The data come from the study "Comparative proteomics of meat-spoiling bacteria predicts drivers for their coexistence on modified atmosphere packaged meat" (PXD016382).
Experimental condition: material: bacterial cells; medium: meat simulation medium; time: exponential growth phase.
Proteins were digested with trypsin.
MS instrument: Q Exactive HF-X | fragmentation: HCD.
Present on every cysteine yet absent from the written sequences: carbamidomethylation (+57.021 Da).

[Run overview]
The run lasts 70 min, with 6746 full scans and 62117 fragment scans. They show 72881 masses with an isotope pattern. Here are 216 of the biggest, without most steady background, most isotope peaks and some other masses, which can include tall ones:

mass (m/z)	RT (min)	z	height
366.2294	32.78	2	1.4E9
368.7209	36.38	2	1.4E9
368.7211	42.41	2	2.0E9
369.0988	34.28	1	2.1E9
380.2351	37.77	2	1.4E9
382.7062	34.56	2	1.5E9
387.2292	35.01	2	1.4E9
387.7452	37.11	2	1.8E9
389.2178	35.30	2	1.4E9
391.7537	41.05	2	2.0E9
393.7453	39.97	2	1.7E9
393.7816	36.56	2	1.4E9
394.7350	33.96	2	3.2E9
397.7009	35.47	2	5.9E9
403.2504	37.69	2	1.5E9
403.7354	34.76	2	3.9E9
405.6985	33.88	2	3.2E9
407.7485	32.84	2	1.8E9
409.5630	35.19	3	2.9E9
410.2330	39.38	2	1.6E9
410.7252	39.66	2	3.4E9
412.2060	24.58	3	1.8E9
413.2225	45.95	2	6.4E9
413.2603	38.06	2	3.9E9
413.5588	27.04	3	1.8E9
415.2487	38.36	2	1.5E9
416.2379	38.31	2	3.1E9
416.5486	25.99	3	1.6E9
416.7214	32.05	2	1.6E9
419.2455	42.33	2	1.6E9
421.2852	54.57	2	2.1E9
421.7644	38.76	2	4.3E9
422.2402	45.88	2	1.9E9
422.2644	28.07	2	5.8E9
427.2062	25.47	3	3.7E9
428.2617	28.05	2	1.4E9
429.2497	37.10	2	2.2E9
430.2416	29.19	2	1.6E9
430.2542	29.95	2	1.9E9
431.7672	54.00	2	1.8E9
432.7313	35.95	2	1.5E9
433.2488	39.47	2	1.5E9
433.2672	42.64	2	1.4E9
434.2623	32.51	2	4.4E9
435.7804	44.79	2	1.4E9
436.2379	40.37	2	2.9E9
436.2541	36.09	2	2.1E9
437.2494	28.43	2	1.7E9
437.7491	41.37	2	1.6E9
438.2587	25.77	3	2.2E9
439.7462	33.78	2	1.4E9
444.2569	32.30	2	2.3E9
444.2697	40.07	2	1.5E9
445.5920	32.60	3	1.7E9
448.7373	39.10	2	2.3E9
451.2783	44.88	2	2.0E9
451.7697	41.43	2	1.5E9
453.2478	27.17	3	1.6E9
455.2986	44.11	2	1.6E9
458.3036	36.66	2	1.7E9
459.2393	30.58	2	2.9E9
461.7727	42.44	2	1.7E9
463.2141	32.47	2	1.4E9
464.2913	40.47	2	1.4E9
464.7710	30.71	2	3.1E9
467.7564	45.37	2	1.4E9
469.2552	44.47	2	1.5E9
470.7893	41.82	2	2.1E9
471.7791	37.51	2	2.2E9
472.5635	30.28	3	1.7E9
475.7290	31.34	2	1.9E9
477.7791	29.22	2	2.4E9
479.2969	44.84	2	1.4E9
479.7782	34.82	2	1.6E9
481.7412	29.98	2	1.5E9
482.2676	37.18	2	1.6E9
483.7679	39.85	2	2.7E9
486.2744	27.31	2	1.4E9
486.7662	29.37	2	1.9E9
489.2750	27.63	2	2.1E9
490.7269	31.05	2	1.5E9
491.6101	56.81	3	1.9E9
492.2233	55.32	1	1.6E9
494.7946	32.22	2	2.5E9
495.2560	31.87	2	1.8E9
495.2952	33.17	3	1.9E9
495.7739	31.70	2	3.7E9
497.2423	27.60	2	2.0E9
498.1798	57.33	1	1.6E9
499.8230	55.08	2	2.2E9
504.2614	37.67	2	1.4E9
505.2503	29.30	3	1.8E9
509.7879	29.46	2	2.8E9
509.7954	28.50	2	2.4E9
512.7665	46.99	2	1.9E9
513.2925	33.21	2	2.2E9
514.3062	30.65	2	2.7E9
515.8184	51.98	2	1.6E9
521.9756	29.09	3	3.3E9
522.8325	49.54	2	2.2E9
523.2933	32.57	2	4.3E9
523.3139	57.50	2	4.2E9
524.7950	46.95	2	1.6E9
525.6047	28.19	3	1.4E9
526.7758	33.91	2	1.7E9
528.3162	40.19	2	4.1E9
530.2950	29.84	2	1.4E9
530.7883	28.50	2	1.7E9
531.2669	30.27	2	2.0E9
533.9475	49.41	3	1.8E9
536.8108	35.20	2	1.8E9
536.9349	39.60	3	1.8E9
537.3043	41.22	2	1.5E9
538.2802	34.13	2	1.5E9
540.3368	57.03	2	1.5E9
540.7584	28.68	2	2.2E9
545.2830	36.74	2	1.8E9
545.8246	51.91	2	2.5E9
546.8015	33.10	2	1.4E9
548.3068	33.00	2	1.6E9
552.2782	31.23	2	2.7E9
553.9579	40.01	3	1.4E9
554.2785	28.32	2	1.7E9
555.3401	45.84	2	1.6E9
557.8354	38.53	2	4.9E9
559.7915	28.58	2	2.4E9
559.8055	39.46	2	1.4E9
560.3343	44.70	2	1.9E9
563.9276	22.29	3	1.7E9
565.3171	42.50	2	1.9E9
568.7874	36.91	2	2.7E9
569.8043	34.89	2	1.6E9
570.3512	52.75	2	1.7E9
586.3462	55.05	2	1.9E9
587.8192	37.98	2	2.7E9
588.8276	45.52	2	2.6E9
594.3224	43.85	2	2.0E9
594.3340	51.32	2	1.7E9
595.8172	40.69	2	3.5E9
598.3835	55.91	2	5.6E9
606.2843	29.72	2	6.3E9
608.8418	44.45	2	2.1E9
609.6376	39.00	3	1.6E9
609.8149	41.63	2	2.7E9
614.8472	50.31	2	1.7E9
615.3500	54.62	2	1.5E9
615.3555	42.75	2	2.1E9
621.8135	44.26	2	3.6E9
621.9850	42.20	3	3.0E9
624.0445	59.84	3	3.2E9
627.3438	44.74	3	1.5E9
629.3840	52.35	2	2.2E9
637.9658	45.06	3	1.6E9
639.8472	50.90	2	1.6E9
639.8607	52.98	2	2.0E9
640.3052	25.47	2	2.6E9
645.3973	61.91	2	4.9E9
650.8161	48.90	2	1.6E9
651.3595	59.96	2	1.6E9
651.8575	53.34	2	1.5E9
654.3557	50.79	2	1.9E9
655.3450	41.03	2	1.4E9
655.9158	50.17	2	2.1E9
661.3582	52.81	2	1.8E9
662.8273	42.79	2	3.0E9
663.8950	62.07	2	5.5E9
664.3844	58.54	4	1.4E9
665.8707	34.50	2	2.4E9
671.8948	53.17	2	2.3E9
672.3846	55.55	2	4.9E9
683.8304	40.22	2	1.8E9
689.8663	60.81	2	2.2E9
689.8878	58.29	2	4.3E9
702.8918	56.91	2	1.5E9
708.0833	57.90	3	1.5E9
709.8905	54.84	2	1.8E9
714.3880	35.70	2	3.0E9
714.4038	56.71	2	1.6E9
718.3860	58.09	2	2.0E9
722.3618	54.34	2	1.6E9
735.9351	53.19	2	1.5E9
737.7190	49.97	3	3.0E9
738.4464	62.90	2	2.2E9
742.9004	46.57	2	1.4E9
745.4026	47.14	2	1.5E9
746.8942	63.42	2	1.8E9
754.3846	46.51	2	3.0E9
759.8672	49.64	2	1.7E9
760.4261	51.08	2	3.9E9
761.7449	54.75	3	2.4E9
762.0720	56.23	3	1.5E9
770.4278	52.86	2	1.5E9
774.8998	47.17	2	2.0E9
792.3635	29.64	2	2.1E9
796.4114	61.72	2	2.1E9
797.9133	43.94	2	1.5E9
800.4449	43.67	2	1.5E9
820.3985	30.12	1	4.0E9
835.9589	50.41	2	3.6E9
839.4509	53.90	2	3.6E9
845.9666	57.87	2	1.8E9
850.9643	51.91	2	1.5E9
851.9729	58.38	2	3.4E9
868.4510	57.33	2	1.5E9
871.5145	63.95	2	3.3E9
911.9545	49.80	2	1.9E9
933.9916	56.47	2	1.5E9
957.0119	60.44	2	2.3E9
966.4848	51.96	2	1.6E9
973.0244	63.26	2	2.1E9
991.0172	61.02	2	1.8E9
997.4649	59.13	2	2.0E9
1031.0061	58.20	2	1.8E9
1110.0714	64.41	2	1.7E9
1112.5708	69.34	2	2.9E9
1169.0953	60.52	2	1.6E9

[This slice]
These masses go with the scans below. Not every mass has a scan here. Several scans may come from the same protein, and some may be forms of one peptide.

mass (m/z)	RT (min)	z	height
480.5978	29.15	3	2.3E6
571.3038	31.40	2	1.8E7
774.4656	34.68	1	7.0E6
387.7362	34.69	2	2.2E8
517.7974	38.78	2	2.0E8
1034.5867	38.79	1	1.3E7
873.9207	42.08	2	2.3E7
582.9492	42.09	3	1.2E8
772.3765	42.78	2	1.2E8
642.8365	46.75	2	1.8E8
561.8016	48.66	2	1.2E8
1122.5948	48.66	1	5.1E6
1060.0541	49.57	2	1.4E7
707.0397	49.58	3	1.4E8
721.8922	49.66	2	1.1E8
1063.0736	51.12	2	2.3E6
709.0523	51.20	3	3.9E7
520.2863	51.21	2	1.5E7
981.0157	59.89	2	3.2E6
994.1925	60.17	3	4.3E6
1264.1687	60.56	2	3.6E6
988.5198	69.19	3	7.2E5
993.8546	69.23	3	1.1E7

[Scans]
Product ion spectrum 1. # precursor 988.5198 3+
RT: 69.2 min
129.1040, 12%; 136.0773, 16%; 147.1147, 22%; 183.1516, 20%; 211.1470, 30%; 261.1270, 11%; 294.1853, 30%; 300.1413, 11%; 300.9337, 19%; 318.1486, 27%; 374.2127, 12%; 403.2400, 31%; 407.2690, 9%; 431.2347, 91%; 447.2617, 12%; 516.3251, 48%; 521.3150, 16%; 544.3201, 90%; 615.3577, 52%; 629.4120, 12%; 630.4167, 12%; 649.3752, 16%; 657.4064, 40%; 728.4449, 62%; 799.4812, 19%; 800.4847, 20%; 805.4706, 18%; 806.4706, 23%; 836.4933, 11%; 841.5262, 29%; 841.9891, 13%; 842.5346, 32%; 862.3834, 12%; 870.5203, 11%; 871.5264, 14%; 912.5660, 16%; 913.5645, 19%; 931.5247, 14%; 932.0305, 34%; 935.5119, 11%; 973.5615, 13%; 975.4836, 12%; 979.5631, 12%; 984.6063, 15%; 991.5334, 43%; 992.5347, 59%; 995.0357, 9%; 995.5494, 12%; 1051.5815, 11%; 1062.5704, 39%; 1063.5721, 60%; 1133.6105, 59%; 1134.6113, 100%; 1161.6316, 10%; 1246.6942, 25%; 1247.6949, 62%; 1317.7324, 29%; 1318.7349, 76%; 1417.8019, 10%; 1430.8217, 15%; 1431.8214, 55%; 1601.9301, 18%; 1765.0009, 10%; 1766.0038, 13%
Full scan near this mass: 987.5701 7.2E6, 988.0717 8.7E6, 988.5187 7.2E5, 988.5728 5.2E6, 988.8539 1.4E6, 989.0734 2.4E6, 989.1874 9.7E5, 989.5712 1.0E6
Top candidate: MPAGNYEVLSGN[+0.9840]QIASLMLHYLLTAQK (confidence 0.70) / MPAGNYEVLSGNQ[+0.9840]IASLMLHYLLTAQK (confidence 0.10)
Source protein: Phosphoglucomutase (CKN69_00480, A0A7Z8D3Z5), if the peptide is right
Assignments for the leading candidate: 147.1147 [y1] | 1601.9301 [y14] | 136.0773 [Imm-Y] | 973.5615 [y8] | 447.2617 [y4] | 862.3834 [b8] | 129.1040 [y1-H2O] | 1051.5815 [y19++] | 300.1413 [b3] | 836.4933 [y7] | 1417.8019 [y12] | 995.0357 [y18++]

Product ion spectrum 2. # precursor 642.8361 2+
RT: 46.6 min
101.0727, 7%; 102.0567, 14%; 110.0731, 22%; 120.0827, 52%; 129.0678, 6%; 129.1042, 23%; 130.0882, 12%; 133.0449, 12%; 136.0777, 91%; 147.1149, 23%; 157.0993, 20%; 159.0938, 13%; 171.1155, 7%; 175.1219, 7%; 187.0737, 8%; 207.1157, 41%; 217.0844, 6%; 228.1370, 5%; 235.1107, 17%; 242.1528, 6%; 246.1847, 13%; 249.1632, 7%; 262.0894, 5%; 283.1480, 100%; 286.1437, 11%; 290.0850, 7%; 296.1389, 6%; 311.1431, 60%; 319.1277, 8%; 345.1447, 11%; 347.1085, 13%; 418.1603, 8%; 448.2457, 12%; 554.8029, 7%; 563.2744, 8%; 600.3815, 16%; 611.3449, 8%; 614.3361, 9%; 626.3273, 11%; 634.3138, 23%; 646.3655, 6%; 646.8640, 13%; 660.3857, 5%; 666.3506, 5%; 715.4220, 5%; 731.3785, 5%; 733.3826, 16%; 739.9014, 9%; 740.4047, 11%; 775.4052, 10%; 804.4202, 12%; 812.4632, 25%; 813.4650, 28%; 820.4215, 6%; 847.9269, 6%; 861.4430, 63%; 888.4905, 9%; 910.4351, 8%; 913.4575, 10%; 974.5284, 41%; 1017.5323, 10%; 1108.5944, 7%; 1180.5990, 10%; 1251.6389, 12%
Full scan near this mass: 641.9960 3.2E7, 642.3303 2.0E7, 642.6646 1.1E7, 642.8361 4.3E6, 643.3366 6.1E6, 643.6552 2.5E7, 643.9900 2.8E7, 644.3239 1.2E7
Top candidate: FYIGAVADTAEK (confidence 0.99)
Source protein: Phosphoglucomutase (CKN69_00480, A0A7Z8D3Z5)
Assignments: 283.1480 [a2] | 136.0777 [Imm-Y] | 861.4430 [y9] | 311.1431 [b2] | 120.0827 [Imm-F] | 974.5284 [y10] | 147.1149 [y1] | 129.1042 [y1-H2O] | 634.3138 [y6] | 733.3826 [y7] | 102.0567 [Imm-E] | 448.2457 [y4] | 130.0882 [y1-NH3] | 804.4202 [y8] | 286.1437 [VAD internal] | 187.0737 [AD internal] | 563.2744 [y5] | 171.1155 [IG internal] | 101.0727 [GA-CO internal] | 129.0678 [GA internal] | 242.1528 [IGA internal] | 217.0844 [DT internal] | 228.1370 [GAV internal]
Probable co-eluting peptide: AYSEQVAYEIDEEVRK [z=3] - 235.1107 [b2] | 775.4052 [y6] | 888.4905 [y7] | 1017.5323 [y8] | 1180.5990 [y9] | 1251.6389 [y10]

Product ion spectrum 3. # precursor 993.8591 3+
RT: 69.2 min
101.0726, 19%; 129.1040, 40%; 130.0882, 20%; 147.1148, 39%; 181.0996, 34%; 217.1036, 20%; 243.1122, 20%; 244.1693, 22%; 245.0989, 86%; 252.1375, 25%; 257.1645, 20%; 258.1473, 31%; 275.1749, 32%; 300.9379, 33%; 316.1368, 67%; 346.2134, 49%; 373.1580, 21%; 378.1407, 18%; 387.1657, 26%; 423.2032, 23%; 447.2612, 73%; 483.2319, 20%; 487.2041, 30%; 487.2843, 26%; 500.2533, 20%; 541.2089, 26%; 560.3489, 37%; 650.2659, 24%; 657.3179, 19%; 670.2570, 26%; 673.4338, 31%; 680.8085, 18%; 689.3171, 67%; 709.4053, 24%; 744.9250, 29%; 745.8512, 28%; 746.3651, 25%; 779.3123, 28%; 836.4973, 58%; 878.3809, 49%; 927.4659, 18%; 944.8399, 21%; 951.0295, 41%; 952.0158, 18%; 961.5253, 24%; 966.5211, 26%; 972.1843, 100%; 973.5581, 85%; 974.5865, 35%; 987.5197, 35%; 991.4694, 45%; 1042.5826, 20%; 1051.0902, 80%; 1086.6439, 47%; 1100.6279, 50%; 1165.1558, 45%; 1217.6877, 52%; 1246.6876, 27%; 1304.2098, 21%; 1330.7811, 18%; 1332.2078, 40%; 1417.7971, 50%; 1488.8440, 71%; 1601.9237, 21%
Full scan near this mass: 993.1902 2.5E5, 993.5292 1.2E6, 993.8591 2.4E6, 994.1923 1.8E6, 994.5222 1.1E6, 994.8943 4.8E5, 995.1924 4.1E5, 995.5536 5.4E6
Top candidate: M[+15.9949]PAGNYEVLSGNQIASLMLHYLLTAQK at M+1 (confidence 0.98)
Source protein: Phosphoglucomutase (CKN69_00480, A0A7Z8D3Z5)
Assignments: 972.1843 [p-CH4SO+++] | 245.0989 [b2] | 973.5581 [y8] | 1051.0902 [y19++] | 447.2612 [y4] | 1488.8440 [y13] | 316.1368 [b3] | 836.4973 [y7] | 1217.6877 [y10] | 1100.6279 [y20++] | 1417.7971 [y12] | 878.3809 [b8] | 346.2134 [y3] | 1086.6439 [y9] | 1165.1558 [y21++] | 991.4694 [b9] | 951.0295 [y17++] | 1332.2078 [y24++] | 129.1040 [y1-H2O] | 147.1148 [y1] | 560.3489 [y5] | 987.5197 [p-H2O+++] | 181.0996 [b2-CH4SO] | 275.1749 [y2] | 673.4338 [y6] | 258.1473 [y2-NH3] | 487.2041 [b5] | 744.9250 [y13++] | 779.3123 [b7] | 1246.6876 [y22++] | 387.1657 [SGNQ internal] | 487.2843 [y8++] | 252.1375 [b3-CH4SO] | 650.2659 [b6] | 709.4053 [y12++] | 423.2032 [b5-CH4SO] | 1601.9237 [y14] | 373.1580 [b4] | 1042.5826 [y19-NH3++] | 217.1036 [a2] | 243.1122 [NQ internal] | 130.0882 [y1-NH3] | 257.1645 [y2-H2O] | 101.0726 [Imm-Q] | 1330.7811 [y11] | 927.4659 [b9-CH4SO]

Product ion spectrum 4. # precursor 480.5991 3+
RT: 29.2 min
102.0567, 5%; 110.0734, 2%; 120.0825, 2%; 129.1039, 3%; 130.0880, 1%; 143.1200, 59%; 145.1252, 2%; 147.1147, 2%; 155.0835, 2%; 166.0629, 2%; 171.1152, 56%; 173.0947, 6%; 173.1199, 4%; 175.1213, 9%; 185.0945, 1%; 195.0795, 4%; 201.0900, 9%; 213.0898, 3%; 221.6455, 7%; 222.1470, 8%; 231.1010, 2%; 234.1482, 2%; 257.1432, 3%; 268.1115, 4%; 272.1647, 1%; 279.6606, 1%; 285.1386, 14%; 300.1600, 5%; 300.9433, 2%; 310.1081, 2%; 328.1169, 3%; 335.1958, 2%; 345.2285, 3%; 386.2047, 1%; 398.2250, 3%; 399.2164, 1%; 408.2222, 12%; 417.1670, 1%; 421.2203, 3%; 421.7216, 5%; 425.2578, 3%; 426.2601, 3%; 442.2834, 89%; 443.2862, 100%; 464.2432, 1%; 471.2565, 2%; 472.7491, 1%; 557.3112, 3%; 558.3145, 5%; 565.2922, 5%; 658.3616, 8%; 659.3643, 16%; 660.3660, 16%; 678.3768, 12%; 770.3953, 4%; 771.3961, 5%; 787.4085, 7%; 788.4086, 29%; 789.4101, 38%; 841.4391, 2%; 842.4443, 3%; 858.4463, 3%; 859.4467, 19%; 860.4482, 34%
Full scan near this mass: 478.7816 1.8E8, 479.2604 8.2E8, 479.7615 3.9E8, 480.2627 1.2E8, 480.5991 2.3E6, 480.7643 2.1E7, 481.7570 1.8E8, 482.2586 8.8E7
Top candidate: unidentified

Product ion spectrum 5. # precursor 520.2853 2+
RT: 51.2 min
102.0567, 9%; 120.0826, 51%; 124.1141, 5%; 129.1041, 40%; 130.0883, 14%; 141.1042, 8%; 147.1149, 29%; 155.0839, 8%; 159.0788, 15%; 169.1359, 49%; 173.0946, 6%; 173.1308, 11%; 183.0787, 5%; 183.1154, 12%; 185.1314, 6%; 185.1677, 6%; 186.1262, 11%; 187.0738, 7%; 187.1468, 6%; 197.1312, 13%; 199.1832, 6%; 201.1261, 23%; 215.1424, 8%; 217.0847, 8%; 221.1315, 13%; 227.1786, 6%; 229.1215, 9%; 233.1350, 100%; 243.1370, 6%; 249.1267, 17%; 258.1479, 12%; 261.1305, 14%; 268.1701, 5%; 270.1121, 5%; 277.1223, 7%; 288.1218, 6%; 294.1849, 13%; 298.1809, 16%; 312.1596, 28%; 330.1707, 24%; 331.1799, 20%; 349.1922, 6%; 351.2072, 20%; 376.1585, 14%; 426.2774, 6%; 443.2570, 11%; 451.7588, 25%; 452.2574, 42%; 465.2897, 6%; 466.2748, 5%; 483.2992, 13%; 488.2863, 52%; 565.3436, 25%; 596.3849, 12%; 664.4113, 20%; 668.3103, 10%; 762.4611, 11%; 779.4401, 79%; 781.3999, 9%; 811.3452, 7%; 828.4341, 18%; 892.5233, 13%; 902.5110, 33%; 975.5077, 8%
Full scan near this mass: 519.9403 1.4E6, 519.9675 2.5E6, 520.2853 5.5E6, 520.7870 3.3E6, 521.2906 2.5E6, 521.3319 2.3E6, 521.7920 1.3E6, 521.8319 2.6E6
Top candidate: M[+15.9949]IDVLTGFK (confidence 0.99)
Source protein: Phosphoglucomutase (CKN69_00480, A0A7Z8D3Z5)
Assignments: 233.1350 [a2] | 779.4401 [y7] | 488.2863 [p-CH4SO++] | 120.0826 [Imm-F] | 452.2574 [y4] | 129.1041 [y1-H2O] | 147.1149 [y1] | 312.1596 [b3-CH4SO] | 565.3436 [y5] | 664.4113 [y6] | 351.2072 [y3] | 261.1305 [b2] | 376.1585 [b3] | 130.0883 [y1-NH3] | 892.5233 [y8] | 197.1312 [b2-CH4SO] | 294.1849 [y2]

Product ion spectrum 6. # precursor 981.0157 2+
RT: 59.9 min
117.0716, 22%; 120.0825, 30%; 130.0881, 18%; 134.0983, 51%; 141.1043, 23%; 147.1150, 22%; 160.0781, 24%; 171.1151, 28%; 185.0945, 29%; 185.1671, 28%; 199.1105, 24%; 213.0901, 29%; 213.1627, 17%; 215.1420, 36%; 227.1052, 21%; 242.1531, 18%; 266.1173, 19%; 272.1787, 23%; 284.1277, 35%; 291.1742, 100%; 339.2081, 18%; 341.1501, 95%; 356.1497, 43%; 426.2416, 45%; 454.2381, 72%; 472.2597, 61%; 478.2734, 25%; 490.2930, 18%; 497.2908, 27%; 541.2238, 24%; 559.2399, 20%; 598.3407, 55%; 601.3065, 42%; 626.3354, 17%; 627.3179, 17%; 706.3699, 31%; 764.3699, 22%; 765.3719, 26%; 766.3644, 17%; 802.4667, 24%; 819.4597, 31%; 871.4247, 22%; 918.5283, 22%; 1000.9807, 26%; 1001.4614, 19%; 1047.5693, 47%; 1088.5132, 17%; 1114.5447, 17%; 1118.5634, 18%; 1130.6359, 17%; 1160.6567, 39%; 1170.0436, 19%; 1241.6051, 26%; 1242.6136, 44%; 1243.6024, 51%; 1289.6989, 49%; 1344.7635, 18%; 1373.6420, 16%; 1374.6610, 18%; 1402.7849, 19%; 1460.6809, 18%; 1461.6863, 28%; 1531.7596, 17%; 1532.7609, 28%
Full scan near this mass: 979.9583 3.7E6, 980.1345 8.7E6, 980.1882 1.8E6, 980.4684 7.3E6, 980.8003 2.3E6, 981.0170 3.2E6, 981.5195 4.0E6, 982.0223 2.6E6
Top candidate: EIDNSLEIEVLSETELK (confidence 0.99)
Source protein: Phosphoglucomutase (CKN69_00480, A0A7Z8D3Z5)
Assignments: 1289.6989 [y11] | 1047.5693 [y9] | 1160.6567 [y10] | 215.1420 [a2] | 706.3699 [y6] | 819.4597 [y7] | 918.5283 [y8] | 147.1150 [y1] | 559.2399 [b5] | 1402.7849 [y12] | 490.2930 [y4] | 130.0881 [y1-NH3]

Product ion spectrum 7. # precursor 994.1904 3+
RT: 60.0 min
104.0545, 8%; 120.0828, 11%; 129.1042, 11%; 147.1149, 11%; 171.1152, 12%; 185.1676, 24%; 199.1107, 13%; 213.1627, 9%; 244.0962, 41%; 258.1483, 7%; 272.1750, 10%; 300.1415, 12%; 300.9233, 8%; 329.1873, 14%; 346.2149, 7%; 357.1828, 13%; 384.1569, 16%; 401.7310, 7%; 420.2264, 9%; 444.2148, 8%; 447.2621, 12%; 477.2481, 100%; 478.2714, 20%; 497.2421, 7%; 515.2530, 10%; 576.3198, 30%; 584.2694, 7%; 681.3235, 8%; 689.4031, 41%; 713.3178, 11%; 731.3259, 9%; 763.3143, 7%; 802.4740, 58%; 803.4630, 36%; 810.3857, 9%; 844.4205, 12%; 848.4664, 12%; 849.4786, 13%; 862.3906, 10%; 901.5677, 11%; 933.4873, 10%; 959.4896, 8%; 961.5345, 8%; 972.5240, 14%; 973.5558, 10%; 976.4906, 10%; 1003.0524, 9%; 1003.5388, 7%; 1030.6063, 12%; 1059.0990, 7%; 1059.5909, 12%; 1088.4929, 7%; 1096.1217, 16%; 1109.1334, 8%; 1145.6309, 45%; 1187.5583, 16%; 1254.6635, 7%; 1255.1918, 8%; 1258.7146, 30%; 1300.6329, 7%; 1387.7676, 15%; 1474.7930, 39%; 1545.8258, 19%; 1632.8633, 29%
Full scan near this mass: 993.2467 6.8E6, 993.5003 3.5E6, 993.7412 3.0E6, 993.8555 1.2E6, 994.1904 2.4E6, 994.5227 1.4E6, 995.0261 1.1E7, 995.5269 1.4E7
Top candidate: MPAGNYEVLSGNQIASLM[+15.9949]LHYLLTAQK at M+2 (confidence 0.65) / MPAGNYEVLSGN[+0.9840]QIASLM[+15.9949]LHYLLTAQK at M+1 (confidence 0.15)
Source protein: Phosphoglucomutase (CKN69_00480, A0A7Z8D3Z5)
Assignments for the leading candidate: 478.2714 [y8-H2O++] | 329.1873 [y3-NH3] | 300.1415 [b3] | 447.2621 [y4] | 129.1042 [y1-H2O] | 147.1149 [y1] | 862.3906 [b8] | 973.5558 [y8] | 104.0545 [Imm-M] | 346.2149 [y3] | 763.3143 [b7] | 1254.6635 [y22++] | 1059.0990 [y19++] | 258.1483 [y2-NH3]

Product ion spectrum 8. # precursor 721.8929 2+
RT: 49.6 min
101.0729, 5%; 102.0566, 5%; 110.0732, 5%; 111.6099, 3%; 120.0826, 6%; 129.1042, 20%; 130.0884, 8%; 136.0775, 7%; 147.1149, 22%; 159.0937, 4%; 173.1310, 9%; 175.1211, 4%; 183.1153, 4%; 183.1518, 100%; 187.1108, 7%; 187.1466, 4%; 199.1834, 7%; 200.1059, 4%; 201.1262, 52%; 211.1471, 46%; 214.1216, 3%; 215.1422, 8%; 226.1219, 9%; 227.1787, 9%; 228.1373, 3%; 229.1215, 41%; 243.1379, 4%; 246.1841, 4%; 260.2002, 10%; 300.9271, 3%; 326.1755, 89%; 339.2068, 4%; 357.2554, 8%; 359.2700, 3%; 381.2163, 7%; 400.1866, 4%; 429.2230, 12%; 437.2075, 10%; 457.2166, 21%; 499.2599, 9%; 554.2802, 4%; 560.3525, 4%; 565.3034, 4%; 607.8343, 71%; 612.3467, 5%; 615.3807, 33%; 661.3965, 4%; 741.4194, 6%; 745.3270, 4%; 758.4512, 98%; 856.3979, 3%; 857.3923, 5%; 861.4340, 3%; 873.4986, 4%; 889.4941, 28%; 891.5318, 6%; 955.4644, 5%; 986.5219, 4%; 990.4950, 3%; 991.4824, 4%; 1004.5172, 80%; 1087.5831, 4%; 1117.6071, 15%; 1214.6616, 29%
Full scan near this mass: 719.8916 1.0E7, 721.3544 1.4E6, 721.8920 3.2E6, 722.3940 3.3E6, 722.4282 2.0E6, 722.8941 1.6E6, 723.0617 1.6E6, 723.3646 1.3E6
Top candidate: VEPIDMPTSNVLK (confidence 0.99)
Source protein: Phosphoglucomutase (CKN69_00480, A0A7Z8D3Z5)
Assignments: 183.1518 [PI-CO internal] | 758.4512 [y7] | 326.1755 [b3] | 1004.5172 [y9] | 607.8343 [y11++] | 201.1262 [a2] | 211.1471 [PI internal] | 229.1215 [b2] | 1214.6616 [y11] | 889.4941 [y8] | 147.1149 [y1] | 457.2166 [PIDM internal] | 129.1042 [y1-H2O] | 1117.6071 [y10] | 260.2002 [y2] | 499.2599 [PTSNV internal] | 130.0884 [y1-NH3] | 741.4194 [y7-NH3] | 102.0566 [Imm-E] | 612.3467 [PTSNVL internal] | 661.3965 [y6] | 400.1866 [PTSN internal] | 560.3525 [y5] | 214.1216 [NV internal] | 359.2700 [y3]

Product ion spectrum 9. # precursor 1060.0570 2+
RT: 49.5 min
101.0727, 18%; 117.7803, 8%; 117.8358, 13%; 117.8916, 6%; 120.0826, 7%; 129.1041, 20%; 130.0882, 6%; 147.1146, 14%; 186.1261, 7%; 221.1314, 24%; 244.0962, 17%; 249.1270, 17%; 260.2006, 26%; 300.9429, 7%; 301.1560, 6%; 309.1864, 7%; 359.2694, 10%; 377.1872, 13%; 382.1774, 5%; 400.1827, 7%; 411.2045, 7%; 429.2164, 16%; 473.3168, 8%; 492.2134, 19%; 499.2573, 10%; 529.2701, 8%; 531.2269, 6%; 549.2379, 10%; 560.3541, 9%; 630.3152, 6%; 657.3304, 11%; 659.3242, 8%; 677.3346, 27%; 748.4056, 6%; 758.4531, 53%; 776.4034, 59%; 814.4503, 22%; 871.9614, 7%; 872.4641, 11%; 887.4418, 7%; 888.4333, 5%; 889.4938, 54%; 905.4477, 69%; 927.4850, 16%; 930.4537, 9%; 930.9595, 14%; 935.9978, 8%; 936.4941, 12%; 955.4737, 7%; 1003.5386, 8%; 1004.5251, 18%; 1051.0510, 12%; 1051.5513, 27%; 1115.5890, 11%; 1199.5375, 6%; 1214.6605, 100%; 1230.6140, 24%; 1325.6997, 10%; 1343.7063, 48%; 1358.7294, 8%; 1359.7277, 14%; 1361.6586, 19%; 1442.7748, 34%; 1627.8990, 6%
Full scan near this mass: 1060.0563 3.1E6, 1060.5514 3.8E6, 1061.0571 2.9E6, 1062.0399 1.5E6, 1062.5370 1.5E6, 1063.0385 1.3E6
Against scan 8, the neutral mass is about 676.33 Da heavier. Recurring here: scan 8's y1, y2, y3, y7, y8, y9 and y11. Shifted by that mass: scan 8's b2 to 905.4477 (b8 here).
Top candidate: TFQDGKVEPIDMPTSNVLK (confidence 0.99)
Source protein: Phosphoglucomutase (CKN69_00480, A0A7Z8D3Z5)
Assignments: 1214.6605 [y11] | 905.4477 [b8] | 776.4034 [b7] | 889.4938 [y8] | 758.4531 [y7] | 1343.7063 [y12] | 1442.7748 [y13] | 1051.5513 [p-NH3++] | 677.3346 [b6] | 260.2006 [y2] | 221.1314 [a2] | 1230.6140 [b11] | 814.4503 [y15++] | 129.1041 [y1-H2O] | 1361.6586 [b12] | 492.2134 [b4] | 101.0727 [Imm-Q] | 1004.5251 [y9] | 249.1270 [b2] | 244.0962 [QD internal] | 429.2164 [QDGK internal] | 927.4850 [y17-NH3++] | 930.9595 [b17++ isotope] | 147.1146 [y1] | 377.1872 [b3] | 936.4941 [y17++ isotope] | 1051.0510 [p-H2O++] | 1115.5890 [b10] | 872.4641 [y8-NH3] | 499.2573 [PTSNV internal] | 1325.6997 [y12-H2O] | 549.2379 [b5] | 359.2694 [y3] | 930.4537 [b17++] | 935.9978 [y17++] | 473.3168 [y4] | 659.3242 [b6-H2O] | 186.1261 [GK internal] | 887.4418 [b8-H2O] | 871.9614 [y16++] | 120.0826 [Imm-F] | 301.1560 [DGK internal] | 531.2269 [b5-H2O] | 130.0882 [y1-NH3] | 748.4056 [a7] | 1627.8990 [y15]

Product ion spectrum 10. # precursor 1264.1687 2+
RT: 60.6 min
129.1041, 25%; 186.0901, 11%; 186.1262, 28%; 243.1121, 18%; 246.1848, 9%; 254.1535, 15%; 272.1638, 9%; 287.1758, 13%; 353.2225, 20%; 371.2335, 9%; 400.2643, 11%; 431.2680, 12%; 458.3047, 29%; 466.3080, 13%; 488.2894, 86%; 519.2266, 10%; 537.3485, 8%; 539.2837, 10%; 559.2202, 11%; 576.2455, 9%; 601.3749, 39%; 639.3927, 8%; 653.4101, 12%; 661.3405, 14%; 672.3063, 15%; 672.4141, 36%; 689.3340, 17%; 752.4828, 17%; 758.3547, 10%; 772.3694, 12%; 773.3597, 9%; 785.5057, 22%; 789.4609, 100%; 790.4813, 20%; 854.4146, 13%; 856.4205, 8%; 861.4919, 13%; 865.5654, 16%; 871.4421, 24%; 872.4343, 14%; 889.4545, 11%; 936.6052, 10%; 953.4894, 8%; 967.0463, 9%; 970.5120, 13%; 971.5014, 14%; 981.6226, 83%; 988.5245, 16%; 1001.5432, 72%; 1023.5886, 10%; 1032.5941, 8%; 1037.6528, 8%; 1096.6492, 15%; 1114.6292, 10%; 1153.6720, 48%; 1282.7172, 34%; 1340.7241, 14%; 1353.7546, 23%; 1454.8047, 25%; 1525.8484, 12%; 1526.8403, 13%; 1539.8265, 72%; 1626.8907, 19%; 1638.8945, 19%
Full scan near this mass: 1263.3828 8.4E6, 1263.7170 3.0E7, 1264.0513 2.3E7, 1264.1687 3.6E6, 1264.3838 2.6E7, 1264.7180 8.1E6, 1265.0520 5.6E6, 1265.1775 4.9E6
Top candidate: NAGFEGITVVPEQAIPDPSFPTIK (confidence 0.90)
Source protein: Phosphoglucomutase (CKN69_00480, A0A7Z8D3Z5)
Assignments: 789.4609 [y7] | 1001.5432 [y9] | 1539.8265 [y14] | 458.3047 [y4] | 129.1041 [y1-H2O] | 871.4421 [b9-H2O] | 1638.8945 [y15] | 243.1121 [b3] | 689.3340 [b7] | 988.5245 [b10] | 254.1535 [GIT-H2O internal] | 672.3063 [b7-NH3] | 971.5014 [b10-NH3] | 872.4343 [b9-NH3] | 661.3405 [a7] | 970.5120 [b10-H2O] | 772.3694 [b8-H2O] | 889.4545 [b9] | 559.2202 [b6-NH3] | 186.0901 [b2] | 1114.6292 [y10] | 519.2266 [b5] | 272.1638 [GIT internal] | 773.3597 [b8-NH3] | 576.2455 [b6] | 371.2335 [GITV internal]

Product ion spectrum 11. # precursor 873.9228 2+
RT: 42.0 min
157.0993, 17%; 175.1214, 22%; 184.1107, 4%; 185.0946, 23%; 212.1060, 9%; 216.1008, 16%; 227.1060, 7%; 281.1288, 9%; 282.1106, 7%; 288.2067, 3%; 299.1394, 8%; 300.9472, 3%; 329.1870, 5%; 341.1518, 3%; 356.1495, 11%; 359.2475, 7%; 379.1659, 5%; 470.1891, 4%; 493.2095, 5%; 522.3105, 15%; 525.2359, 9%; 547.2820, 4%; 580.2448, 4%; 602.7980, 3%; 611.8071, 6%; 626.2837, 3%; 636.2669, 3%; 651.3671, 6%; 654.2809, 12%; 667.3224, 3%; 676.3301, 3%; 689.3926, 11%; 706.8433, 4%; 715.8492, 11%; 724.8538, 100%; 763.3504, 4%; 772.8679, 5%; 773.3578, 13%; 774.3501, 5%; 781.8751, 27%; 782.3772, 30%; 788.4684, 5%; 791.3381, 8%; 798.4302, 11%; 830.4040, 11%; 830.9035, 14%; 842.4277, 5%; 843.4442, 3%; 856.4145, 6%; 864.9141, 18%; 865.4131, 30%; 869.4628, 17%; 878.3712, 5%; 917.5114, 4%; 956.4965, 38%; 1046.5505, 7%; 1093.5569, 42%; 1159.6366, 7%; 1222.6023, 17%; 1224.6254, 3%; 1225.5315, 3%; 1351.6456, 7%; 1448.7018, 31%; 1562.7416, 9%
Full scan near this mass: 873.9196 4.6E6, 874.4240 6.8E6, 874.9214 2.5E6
Top candidate: SPNPEEHSAFEYAIR (confidence 0.99)
Source protein: Phosphoglucomutase (CKN69_00480, A0A7Z8D3Z5)
Assignments: 724.8538 [y12++] | 1093.5569 [y9] | 956.4965 [y8] | 1448.7018 [y12] | 782.3772 [y13++ isotope] | 865.4131 [p-NH3++] | 781.8751 [y13++] | 185.0946 [b2] | 175.1214 [y1] | 864.9141 [p-H2O++] | 157.0993 [a2] | 869.4628 [y7] | 1222.6023 [y10] | 522.3105 [y4] | 830.9035 [y14++ isotope] | 773.3578 [y13-NH3++] | 654.2809 [b6] | 715.8492 [y12-H2O++] | 798.4302 [y6] | 830.4040 [y14++] | 356.1495 [PEE internal] | 212.1060 [PN internal] | 1562.7416 [y13] | 525.2359 [b5] | 281.1288 [b3-H2O] | 299.1394 [b3] | 791.3381 [b7] | 359.2475 [y3] | 227.1060 [PE internal] | 282.1106 [b3-NH3] | 1351.6456 [y11] | 611.8071 [y10++] | 772.8679 [y13-H2O++] | 493.2095 [PEEH internal] | 379.1659 [b4-NH3] | 878.3712 [b8] | 547.2820 [y9++] | 763.3504 [a7] | 184.1107 [PN-CO internal] | 580.2448 [PEEHS internal] | 1225.5315 [b11] | 341.1518 [NPE internal] | 602.7980 [y10-H2O++] | 667.3224 [y11-H2O++] | 288.2067 [y2] | 636.2669 [b6-H2O] | 626.2837 [a6] | 676.3301 [y11++]

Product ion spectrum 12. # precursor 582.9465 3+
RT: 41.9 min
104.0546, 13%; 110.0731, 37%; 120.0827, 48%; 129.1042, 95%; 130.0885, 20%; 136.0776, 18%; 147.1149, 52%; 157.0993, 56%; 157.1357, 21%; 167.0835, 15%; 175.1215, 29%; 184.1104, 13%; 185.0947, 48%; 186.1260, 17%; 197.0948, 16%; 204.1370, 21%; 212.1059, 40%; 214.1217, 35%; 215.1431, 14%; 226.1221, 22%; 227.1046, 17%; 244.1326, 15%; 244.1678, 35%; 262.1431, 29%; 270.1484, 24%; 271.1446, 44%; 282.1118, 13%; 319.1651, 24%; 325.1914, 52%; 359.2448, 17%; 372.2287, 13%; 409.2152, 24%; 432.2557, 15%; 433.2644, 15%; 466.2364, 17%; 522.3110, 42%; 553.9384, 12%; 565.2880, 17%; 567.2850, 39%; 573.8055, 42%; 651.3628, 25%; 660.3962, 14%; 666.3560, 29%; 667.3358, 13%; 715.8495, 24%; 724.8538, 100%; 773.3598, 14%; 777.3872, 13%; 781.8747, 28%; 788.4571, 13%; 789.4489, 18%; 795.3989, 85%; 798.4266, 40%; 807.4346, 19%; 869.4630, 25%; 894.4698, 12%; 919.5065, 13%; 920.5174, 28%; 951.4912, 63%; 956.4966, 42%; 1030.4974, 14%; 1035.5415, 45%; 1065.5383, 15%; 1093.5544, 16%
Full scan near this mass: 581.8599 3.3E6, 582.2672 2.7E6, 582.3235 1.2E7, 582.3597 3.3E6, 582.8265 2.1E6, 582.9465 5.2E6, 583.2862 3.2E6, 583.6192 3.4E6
Same neutral mass as scan 11, in a different charge state and at about the same time. The peaks in common include that scan's y3, y4, y6, y7, y8, y9, y12++ and y13++.
Top candidate: SPNPEEHSAFEYAIR (confidence 0.99)
Source protein: Phosphoglucomutase (CKN69_00480, A0A7Z8D3Z5)
Assignments: 724.8538 [y12++] | 157.0993 [a2] | 120.0827 [Imm-F] | 185.0947 [b2] | 271.1446 [a3] | 956.4966 [y8] | 522.3110 [y4] | 798.4266 [y6] | 110.0731 [Imm-H] | 175.1215 [y1] | 781.8747 [y13++] | 869.4630 [y7] | 715.8495 [y12-H2O++] | 136.0776 [Imm-Y] | 359.2448 [y3] | 1093.5544 [y9] | 167.0835 [b2-H2O] | 773.3598 [y13-NH3++] | 282.1118 [b3-NH3] | 553.9384 [y14+++]

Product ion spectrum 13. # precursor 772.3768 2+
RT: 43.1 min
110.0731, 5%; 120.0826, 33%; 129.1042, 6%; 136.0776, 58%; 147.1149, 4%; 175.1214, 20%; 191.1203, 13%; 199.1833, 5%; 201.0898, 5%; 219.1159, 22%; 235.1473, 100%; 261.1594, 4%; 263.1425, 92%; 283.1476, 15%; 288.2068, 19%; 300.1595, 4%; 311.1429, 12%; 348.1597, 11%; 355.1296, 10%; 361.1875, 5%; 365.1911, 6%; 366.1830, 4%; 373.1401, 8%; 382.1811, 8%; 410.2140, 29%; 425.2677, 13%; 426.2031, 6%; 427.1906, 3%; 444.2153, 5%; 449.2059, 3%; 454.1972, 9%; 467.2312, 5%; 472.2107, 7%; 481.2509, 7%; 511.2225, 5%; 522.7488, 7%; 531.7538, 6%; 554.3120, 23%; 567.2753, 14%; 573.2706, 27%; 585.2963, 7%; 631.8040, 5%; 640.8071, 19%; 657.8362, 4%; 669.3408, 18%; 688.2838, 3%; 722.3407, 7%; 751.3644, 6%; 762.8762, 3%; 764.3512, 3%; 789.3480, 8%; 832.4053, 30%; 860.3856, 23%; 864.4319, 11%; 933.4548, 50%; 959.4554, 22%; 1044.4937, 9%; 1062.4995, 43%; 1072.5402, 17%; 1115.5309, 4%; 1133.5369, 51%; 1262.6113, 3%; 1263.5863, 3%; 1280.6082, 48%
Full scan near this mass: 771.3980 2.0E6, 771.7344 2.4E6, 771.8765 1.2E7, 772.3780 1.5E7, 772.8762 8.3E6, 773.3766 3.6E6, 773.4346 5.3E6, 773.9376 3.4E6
Top candidate: EGADVLVATDPDADR (confidence 0.98)
Source protein: Phosphoglucomutase (CKN69_00480, A0A7Z8D3Z5)
Assignments: 573.2706 [y5] | 860.3856 [y8] | 959.4554 [y9] | 175.1214 [y1] | 1072.5402 [y10] | 355.1296 [b4-H2O] | 454.1972 [b5-H2O] | 789.3480 [y7] | 373.1401 [b4] | 585.2963 [b6] | 472.2107 [b5] | 444.2153 [a5] | 361.1875 [y3]
Probable co-eluting peptide: VYFAETYDEHLR [z=2] - 263.1425 [b2] | 288.2068 [y2] | 410.2140 [b3] | 425.2677 [y3] | 481.2509 [b4] | 554.3120 [y4] | 669.3408 [y5] | 832.4053 [y6] | 933.4548 [y7] | 1062.4995 [y8] | 1133.5369 [y9] | 1280.6082 [y10]

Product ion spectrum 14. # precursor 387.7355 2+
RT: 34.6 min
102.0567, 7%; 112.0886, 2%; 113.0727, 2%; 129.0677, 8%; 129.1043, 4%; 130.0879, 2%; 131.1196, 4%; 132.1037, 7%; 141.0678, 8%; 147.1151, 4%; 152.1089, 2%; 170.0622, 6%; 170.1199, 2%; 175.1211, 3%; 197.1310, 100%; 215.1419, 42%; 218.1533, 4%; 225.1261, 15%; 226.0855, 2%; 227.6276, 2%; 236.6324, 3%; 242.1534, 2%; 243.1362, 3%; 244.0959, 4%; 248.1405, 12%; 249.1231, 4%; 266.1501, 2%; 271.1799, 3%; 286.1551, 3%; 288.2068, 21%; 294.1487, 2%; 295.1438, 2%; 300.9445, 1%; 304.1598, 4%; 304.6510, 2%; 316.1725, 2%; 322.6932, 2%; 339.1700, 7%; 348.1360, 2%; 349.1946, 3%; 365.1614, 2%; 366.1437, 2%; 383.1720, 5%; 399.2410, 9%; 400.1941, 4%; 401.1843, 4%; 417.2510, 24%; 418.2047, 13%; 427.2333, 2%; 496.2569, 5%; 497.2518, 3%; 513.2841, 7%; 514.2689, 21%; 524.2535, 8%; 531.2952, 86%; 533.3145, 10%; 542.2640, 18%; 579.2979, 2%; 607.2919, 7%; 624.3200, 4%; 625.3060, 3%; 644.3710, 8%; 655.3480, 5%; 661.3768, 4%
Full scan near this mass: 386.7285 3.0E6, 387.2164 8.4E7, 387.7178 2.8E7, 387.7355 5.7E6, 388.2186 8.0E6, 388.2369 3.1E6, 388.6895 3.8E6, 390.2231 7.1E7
Top candidate: IQALMAK (confidence 0.90)
Source protein: Phosphoglucomutase (CKN69_00480, A0A7Z8D3Z5)
Assignments: 225.1261 [b2-NH3] | 533.3145 [y5] | 129.1043 [y1-H2O] | 147.1151 [y1] | 661.3768 [y6] | 218.1533 [y2] | 349.1946 [y3] | 242.1534 [b2] | 130.0879 [y1-NH3]

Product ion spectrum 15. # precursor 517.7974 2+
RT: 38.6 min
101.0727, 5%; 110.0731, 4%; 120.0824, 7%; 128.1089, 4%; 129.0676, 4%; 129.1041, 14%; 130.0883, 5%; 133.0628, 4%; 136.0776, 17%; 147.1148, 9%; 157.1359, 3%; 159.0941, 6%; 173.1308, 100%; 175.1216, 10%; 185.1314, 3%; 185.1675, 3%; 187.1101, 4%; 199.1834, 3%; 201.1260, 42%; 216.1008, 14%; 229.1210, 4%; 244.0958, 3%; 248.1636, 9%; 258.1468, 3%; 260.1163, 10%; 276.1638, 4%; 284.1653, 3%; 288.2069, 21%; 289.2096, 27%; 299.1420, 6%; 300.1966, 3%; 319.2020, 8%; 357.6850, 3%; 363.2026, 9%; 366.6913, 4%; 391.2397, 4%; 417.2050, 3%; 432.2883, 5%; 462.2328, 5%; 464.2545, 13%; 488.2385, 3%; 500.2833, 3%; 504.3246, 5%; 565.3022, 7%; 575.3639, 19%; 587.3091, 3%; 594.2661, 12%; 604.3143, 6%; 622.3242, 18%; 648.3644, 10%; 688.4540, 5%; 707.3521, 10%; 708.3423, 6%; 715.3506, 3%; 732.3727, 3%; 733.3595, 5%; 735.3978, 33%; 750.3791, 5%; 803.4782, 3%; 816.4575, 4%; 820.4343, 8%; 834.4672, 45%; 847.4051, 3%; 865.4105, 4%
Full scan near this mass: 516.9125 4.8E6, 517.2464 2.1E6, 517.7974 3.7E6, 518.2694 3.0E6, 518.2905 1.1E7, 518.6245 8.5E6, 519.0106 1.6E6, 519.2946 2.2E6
Top candidate: SIVSSELATK (confidence 0.99)
Source protein: Phosphoglucomutase (CKN69_00480, A0A7Z8D3Z5)
Assignments: 173.1308 [a2] | 834.4672 [y8] | 201.1260 [b2] | 735.3978 [y7] | 129.1041 [y1-H2O] | 648.3644 [y6] | 147.1148 [y1] | 248.1636 [y2] | 319.2020 [y3] | 432.2883 [y4] | 130.0883 [y1-NH3] | 187.1101 [VS internal] | 816.4575 [y8-H2O] | 157.1359 [LA-CO internal] | 300.1966 [b3] | 185.1314 [LA internal] | 417.2050 [SSEL internal]

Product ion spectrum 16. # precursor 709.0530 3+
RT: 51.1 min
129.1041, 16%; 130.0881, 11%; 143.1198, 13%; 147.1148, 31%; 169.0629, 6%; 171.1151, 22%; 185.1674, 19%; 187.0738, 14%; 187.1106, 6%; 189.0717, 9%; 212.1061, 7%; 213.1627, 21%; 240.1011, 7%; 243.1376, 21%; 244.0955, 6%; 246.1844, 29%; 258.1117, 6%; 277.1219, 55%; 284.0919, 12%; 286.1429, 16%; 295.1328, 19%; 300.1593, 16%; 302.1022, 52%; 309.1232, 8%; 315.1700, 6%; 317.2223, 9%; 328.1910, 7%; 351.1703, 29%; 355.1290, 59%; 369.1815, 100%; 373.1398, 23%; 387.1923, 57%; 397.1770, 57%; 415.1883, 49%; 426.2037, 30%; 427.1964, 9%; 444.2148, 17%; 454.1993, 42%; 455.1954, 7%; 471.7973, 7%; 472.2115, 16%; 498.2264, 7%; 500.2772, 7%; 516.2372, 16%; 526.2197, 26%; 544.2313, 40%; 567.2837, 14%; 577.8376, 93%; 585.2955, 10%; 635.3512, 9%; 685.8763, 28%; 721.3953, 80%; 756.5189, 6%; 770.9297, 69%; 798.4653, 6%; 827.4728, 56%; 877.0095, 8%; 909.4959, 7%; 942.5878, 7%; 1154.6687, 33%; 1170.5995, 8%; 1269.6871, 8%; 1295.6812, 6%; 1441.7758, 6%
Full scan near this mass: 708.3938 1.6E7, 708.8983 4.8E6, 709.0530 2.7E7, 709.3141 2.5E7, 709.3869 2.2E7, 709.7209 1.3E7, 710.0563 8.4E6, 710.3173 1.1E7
Against scan 13, the neutral mass is about 581.40 Da heavier. Shared peaks include that scan's b4, b5 and b6. Shifted by that mass: scan 13's y1 to 756.5189 (y7 here), y3 to 942.5878 (y9 here), y5 to 1154.6687 (y11 here), y8 to 1441.7758 (y14 here).
Top candidate: EGADVLVATDPDADRLGIAVK (confidence 0.99)
Source protein: Phosphoglucomutase (CKN69_00480, A0A7Z8D3Z5)
Assignments: 577.8376 [y11++] | 721.3953 [y14++] | 770.9297 [y15++] | 355.1290 [b4-H2O] | 387.1923 [VATD internal] | 827.4728 [y16++] | 302.1022 [DAD internal] | 454.1993 [b5-H2O] | 1154.6687 [y11] | 147.1148 [y1] | 246.1844 [y2] | 685.8763 [y13++] | 373.1398 [b4] | 171.1151 [VA internal] | 213.1627 [VL internal] | 185.1674 [VL-CO internal] | 444.2148 [a5] | 129.1041 [y1-H2O] | 472.2115 [b5] | 286.1429 [ADV internal] | 567.2837 [b6-H2O] | 187.0738 [b2] | 143.1198 [VA-CO internal] | 130.0881 [y1-NH3] | 585.2955 [b6] | 317.2223 [y3] | 635.3512 [y12++] | 1269.6871 [y12] | 877.0095 [y17++] | 471.7973 [y9++] | 240.1011 [b3-H2O] | 328.1910 [DVL internal] | 942.5878 [y9] | 1441.7758 [y14] | 258.1117 [b3] | 756.5189 [y7] | 169.0629 [b2-H2O] | 244.0955 [GAD internal]

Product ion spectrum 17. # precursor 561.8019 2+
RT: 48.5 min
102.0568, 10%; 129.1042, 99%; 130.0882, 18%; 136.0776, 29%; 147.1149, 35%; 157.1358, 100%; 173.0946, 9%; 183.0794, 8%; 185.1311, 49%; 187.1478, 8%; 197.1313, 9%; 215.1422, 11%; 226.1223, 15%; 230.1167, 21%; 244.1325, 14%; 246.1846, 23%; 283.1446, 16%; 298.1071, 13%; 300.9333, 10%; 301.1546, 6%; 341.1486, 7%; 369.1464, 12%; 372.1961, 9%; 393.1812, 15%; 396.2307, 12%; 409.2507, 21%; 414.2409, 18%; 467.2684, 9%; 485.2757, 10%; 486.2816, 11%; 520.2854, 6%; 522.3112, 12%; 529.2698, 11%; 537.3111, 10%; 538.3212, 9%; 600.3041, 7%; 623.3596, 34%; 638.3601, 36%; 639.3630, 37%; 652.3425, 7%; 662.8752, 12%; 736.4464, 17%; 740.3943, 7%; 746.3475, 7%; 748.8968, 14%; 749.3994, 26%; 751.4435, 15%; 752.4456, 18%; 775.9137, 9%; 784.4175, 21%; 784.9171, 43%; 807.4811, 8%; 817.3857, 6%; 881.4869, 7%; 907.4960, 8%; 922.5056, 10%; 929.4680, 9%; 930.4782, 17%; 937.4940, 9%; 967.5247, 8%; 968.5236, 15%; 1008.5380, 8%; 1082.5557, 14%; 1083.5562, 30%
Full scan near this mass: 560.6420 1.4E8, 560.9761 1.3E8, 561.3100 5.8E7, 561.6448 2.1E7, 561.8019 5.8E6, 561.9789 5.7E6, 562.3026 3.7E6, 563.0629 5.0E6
Top candidate: EADALTTFVR (confidence 0.90)
Source protein: Phosphoglucomutase (CKN69_00480, A0A7Z8D3Z5)
Assignments: 623.3596 [y5] | 736.4464 [y6] | 930.4782 [b9-H2O] | 298.1071 [b3-H2O] | 522.3112 [y4] | 369.1464 [b4-H2O] | 102.0568 [a1] | 922.5056 [y8] | 173.0946 [a2] | 807.4811 [y7] | 183.0794 [b2-H2O]
Probable co-eluting peptide: LAGDKLDSEITQYVK [z=3] - 147.1149 [y1] | 185.1311 [b2] | 246.1846 [y2] | 409.2507 [y3] | 485.2757 [b5] | 537.3111 [y4] | 638.3601 [y5] | 751.4435 [y6] | 929.4680 [b9] | 967.5247 [y8] | 1082.5557 [y9]

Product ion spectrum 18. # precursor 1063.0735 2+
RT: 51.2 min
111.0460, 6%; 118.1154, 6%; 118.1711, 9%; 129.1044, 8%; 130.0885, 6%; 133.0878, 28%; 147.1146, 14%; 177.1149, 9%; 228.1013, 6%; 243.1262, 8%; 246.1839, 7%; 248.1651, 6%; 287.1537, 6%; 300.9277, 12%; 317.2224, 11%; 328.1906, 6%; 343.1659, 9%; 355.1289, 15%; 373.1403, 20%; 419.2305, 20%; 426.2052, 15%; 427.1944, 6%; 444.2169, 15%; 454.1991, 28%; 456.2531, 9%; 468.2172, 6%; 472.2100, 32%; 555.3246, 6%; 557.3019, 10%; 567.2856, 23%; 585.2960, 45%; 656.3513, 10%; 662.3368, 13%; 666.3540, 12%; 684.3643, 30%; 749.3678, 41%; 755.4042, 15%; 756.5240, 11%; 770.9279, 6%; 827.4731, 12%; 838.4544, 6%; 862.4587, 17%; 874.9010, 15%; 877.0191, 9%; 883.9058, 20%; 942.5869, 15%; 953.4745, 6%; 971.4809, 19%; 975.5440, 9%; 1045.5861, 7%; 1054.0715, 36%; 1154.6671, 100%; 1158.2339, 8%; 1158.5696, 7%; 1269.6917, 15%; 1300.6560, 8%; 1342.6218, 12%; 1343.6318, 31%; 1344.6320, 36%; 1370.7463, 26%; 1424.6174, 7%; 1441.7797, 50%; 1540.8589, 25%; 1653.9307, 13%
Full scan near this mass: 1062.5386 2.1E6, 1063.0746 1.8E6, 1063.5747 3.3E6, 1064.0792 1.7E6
Same neutral mass as scan 16, at another charge and at about the same time. Recurring here: scan 16's y3, y7, y9, y11, y12, y14, y15++ and y16++.
Top candidate: EGADVLVATDPDADRLGIAVK (confidence 0.99)
Source protein: Phosphoglucomutase (CKN69_00480, A0A7Z8D3Z5)
Assignments: 1154.6671 [y11] | 1441.7797 [y14] | 585.2960 [b6] | 1054.0715 [p-H2O++] | 472.2100 [b5] | 684.3643 [b7] | 454.1991 [b5-H2O] | 1370.7463 [y13] | 1540.8589 [y15] | 567.2856 [b6-H2O] | 373.1403 [b4] | 971.4809 [b10] | 942.5869 [y9] | 355.1289 [b4-H2O] | 755.4042 [b8] | 444.2169 [a5] | 1269.6917 [y12] | 147.1146 [y1] | 1653.9307 [y16] | 666.3540 [b7-H2O] | 827.4731 [y16++] | 317.2224 [y3] | 756.5240 [y7] | 557.3019 [a6] | 343.1659 [GADV internal] | 129.1044 [y1-H2O] | 246.1839 [y2] | 770.9279 [y15++] | 328.1906 [DVL internal] | 953.4745 [b10-H2O] | 130.0885 [y1-NH3]

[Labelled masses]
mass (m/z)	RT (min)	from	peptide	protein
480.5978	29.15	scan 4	unassigned	-
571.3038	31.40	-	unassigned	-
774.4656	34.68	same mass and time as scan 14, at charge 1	IQALMAK	Phosphoglucomutase (A0A7Z8D3Z5)
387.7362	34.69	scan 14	IQALMAK	Phosphoglucomutase (A0A7Z8D3Z5)
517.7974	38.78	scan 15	SIVSSELATK	Phosphoglucomutase (A0A7Z8D3Z5)
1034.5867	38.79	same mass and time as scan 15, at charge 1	SIVSSELATK	Phosphoglucomutase (A0A7Z8D3Z5)
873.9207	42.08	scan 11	SPNPEEHSAFEYAIR	Phosphoglucomutase (A0A7Z8D3Z5)
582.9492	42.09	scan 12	SPNPEEHSAFEYAIR	Phosphoglucomutase (A0A7Z8D3Z5)
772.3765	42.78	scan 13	EGADVLVATDPDADR	Phosphoglucomutase (A0A7Z8D3Z5)
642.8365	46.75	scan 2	FYIGAVADTAEK	Phosphoglucomutase (A0A7Z8D3Z5)
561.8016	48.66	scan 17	EADALTTFVR	Phosphoglucomutase (A0A7Z8D3Z5)
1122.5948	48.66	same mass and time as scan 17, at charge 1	EADALTTFVR	Phosphoglucomutase (A0A7Z8D3Z5)
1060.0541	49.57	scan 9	TFQDGKVEPIDMPTSNVLK	Phosphoglucomutase (A0A7Z8D3Z5)
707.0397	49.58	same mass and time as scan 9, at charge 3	TFQDGKVEPIDMPTSNVLK	Phosphoglucomutase (A0A7Z8D3Z5)
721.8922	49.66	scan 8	VEPIDMPTSNVLK	Phosphoglucomutase (A0A7Z8D3Z5)
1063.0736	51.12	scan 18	EGADVLVATDPDADRLGIAVK	Phosphoglucomutase (A0A7Z8D3Z5)
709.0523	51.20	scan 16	EGADVLVATDPDADRLGIAVK	Phosphoglucomutase (A0A7Z8D3Z5)
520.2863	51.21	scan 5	M[+15.9949]IDVLTGFK	Phosphoglucomutase (A0A7Z8D3Z5)
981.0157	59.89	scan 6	EIDNSLEIEVLSETELK	Phosphoglucomutase (A0A7Z8D3Z5)
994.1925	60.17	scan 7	MPAGNYEVLSGNQIASLM[+15.9949]LHYLLTAQK at M+2 (uncertain)	Phosphoglucomutase (A0A7Z8D3Z5)
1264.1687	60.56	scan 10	NAGFEGITVVPEQAIPDPSFPTIK	Phosphoglucomutase (A0A7Z8D3Z5)
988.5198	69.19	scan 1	MPAGNYEVLSGN[+0.9840]QIASLMLHYLLTAQK (uncertain)	Phosphoglucomutase (A0A7Z8D3Z5), if the peptide is right
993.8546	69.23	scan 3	M[+15.9949]PAGNYEVLSGNQIASLMLHYLLTAQK at M+1	Phosphoglucomutase (A0A7Z8D3Z5)

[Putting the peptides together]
- Scans 2, 3, 5, 6, 7, 8, 9, 10, 11, 12, 13, 14, 15, 16, 17 and 18: 13 peptides of Phosphoglucomutase (CKN69_00480, A0A7Z8D3Z5). These scans cover residues 169-195, 253-291, 296-343, 357-366, 375-383, 474-480, 506-524 and 546-557 of its 574 residues. Scan 1 may belong here too.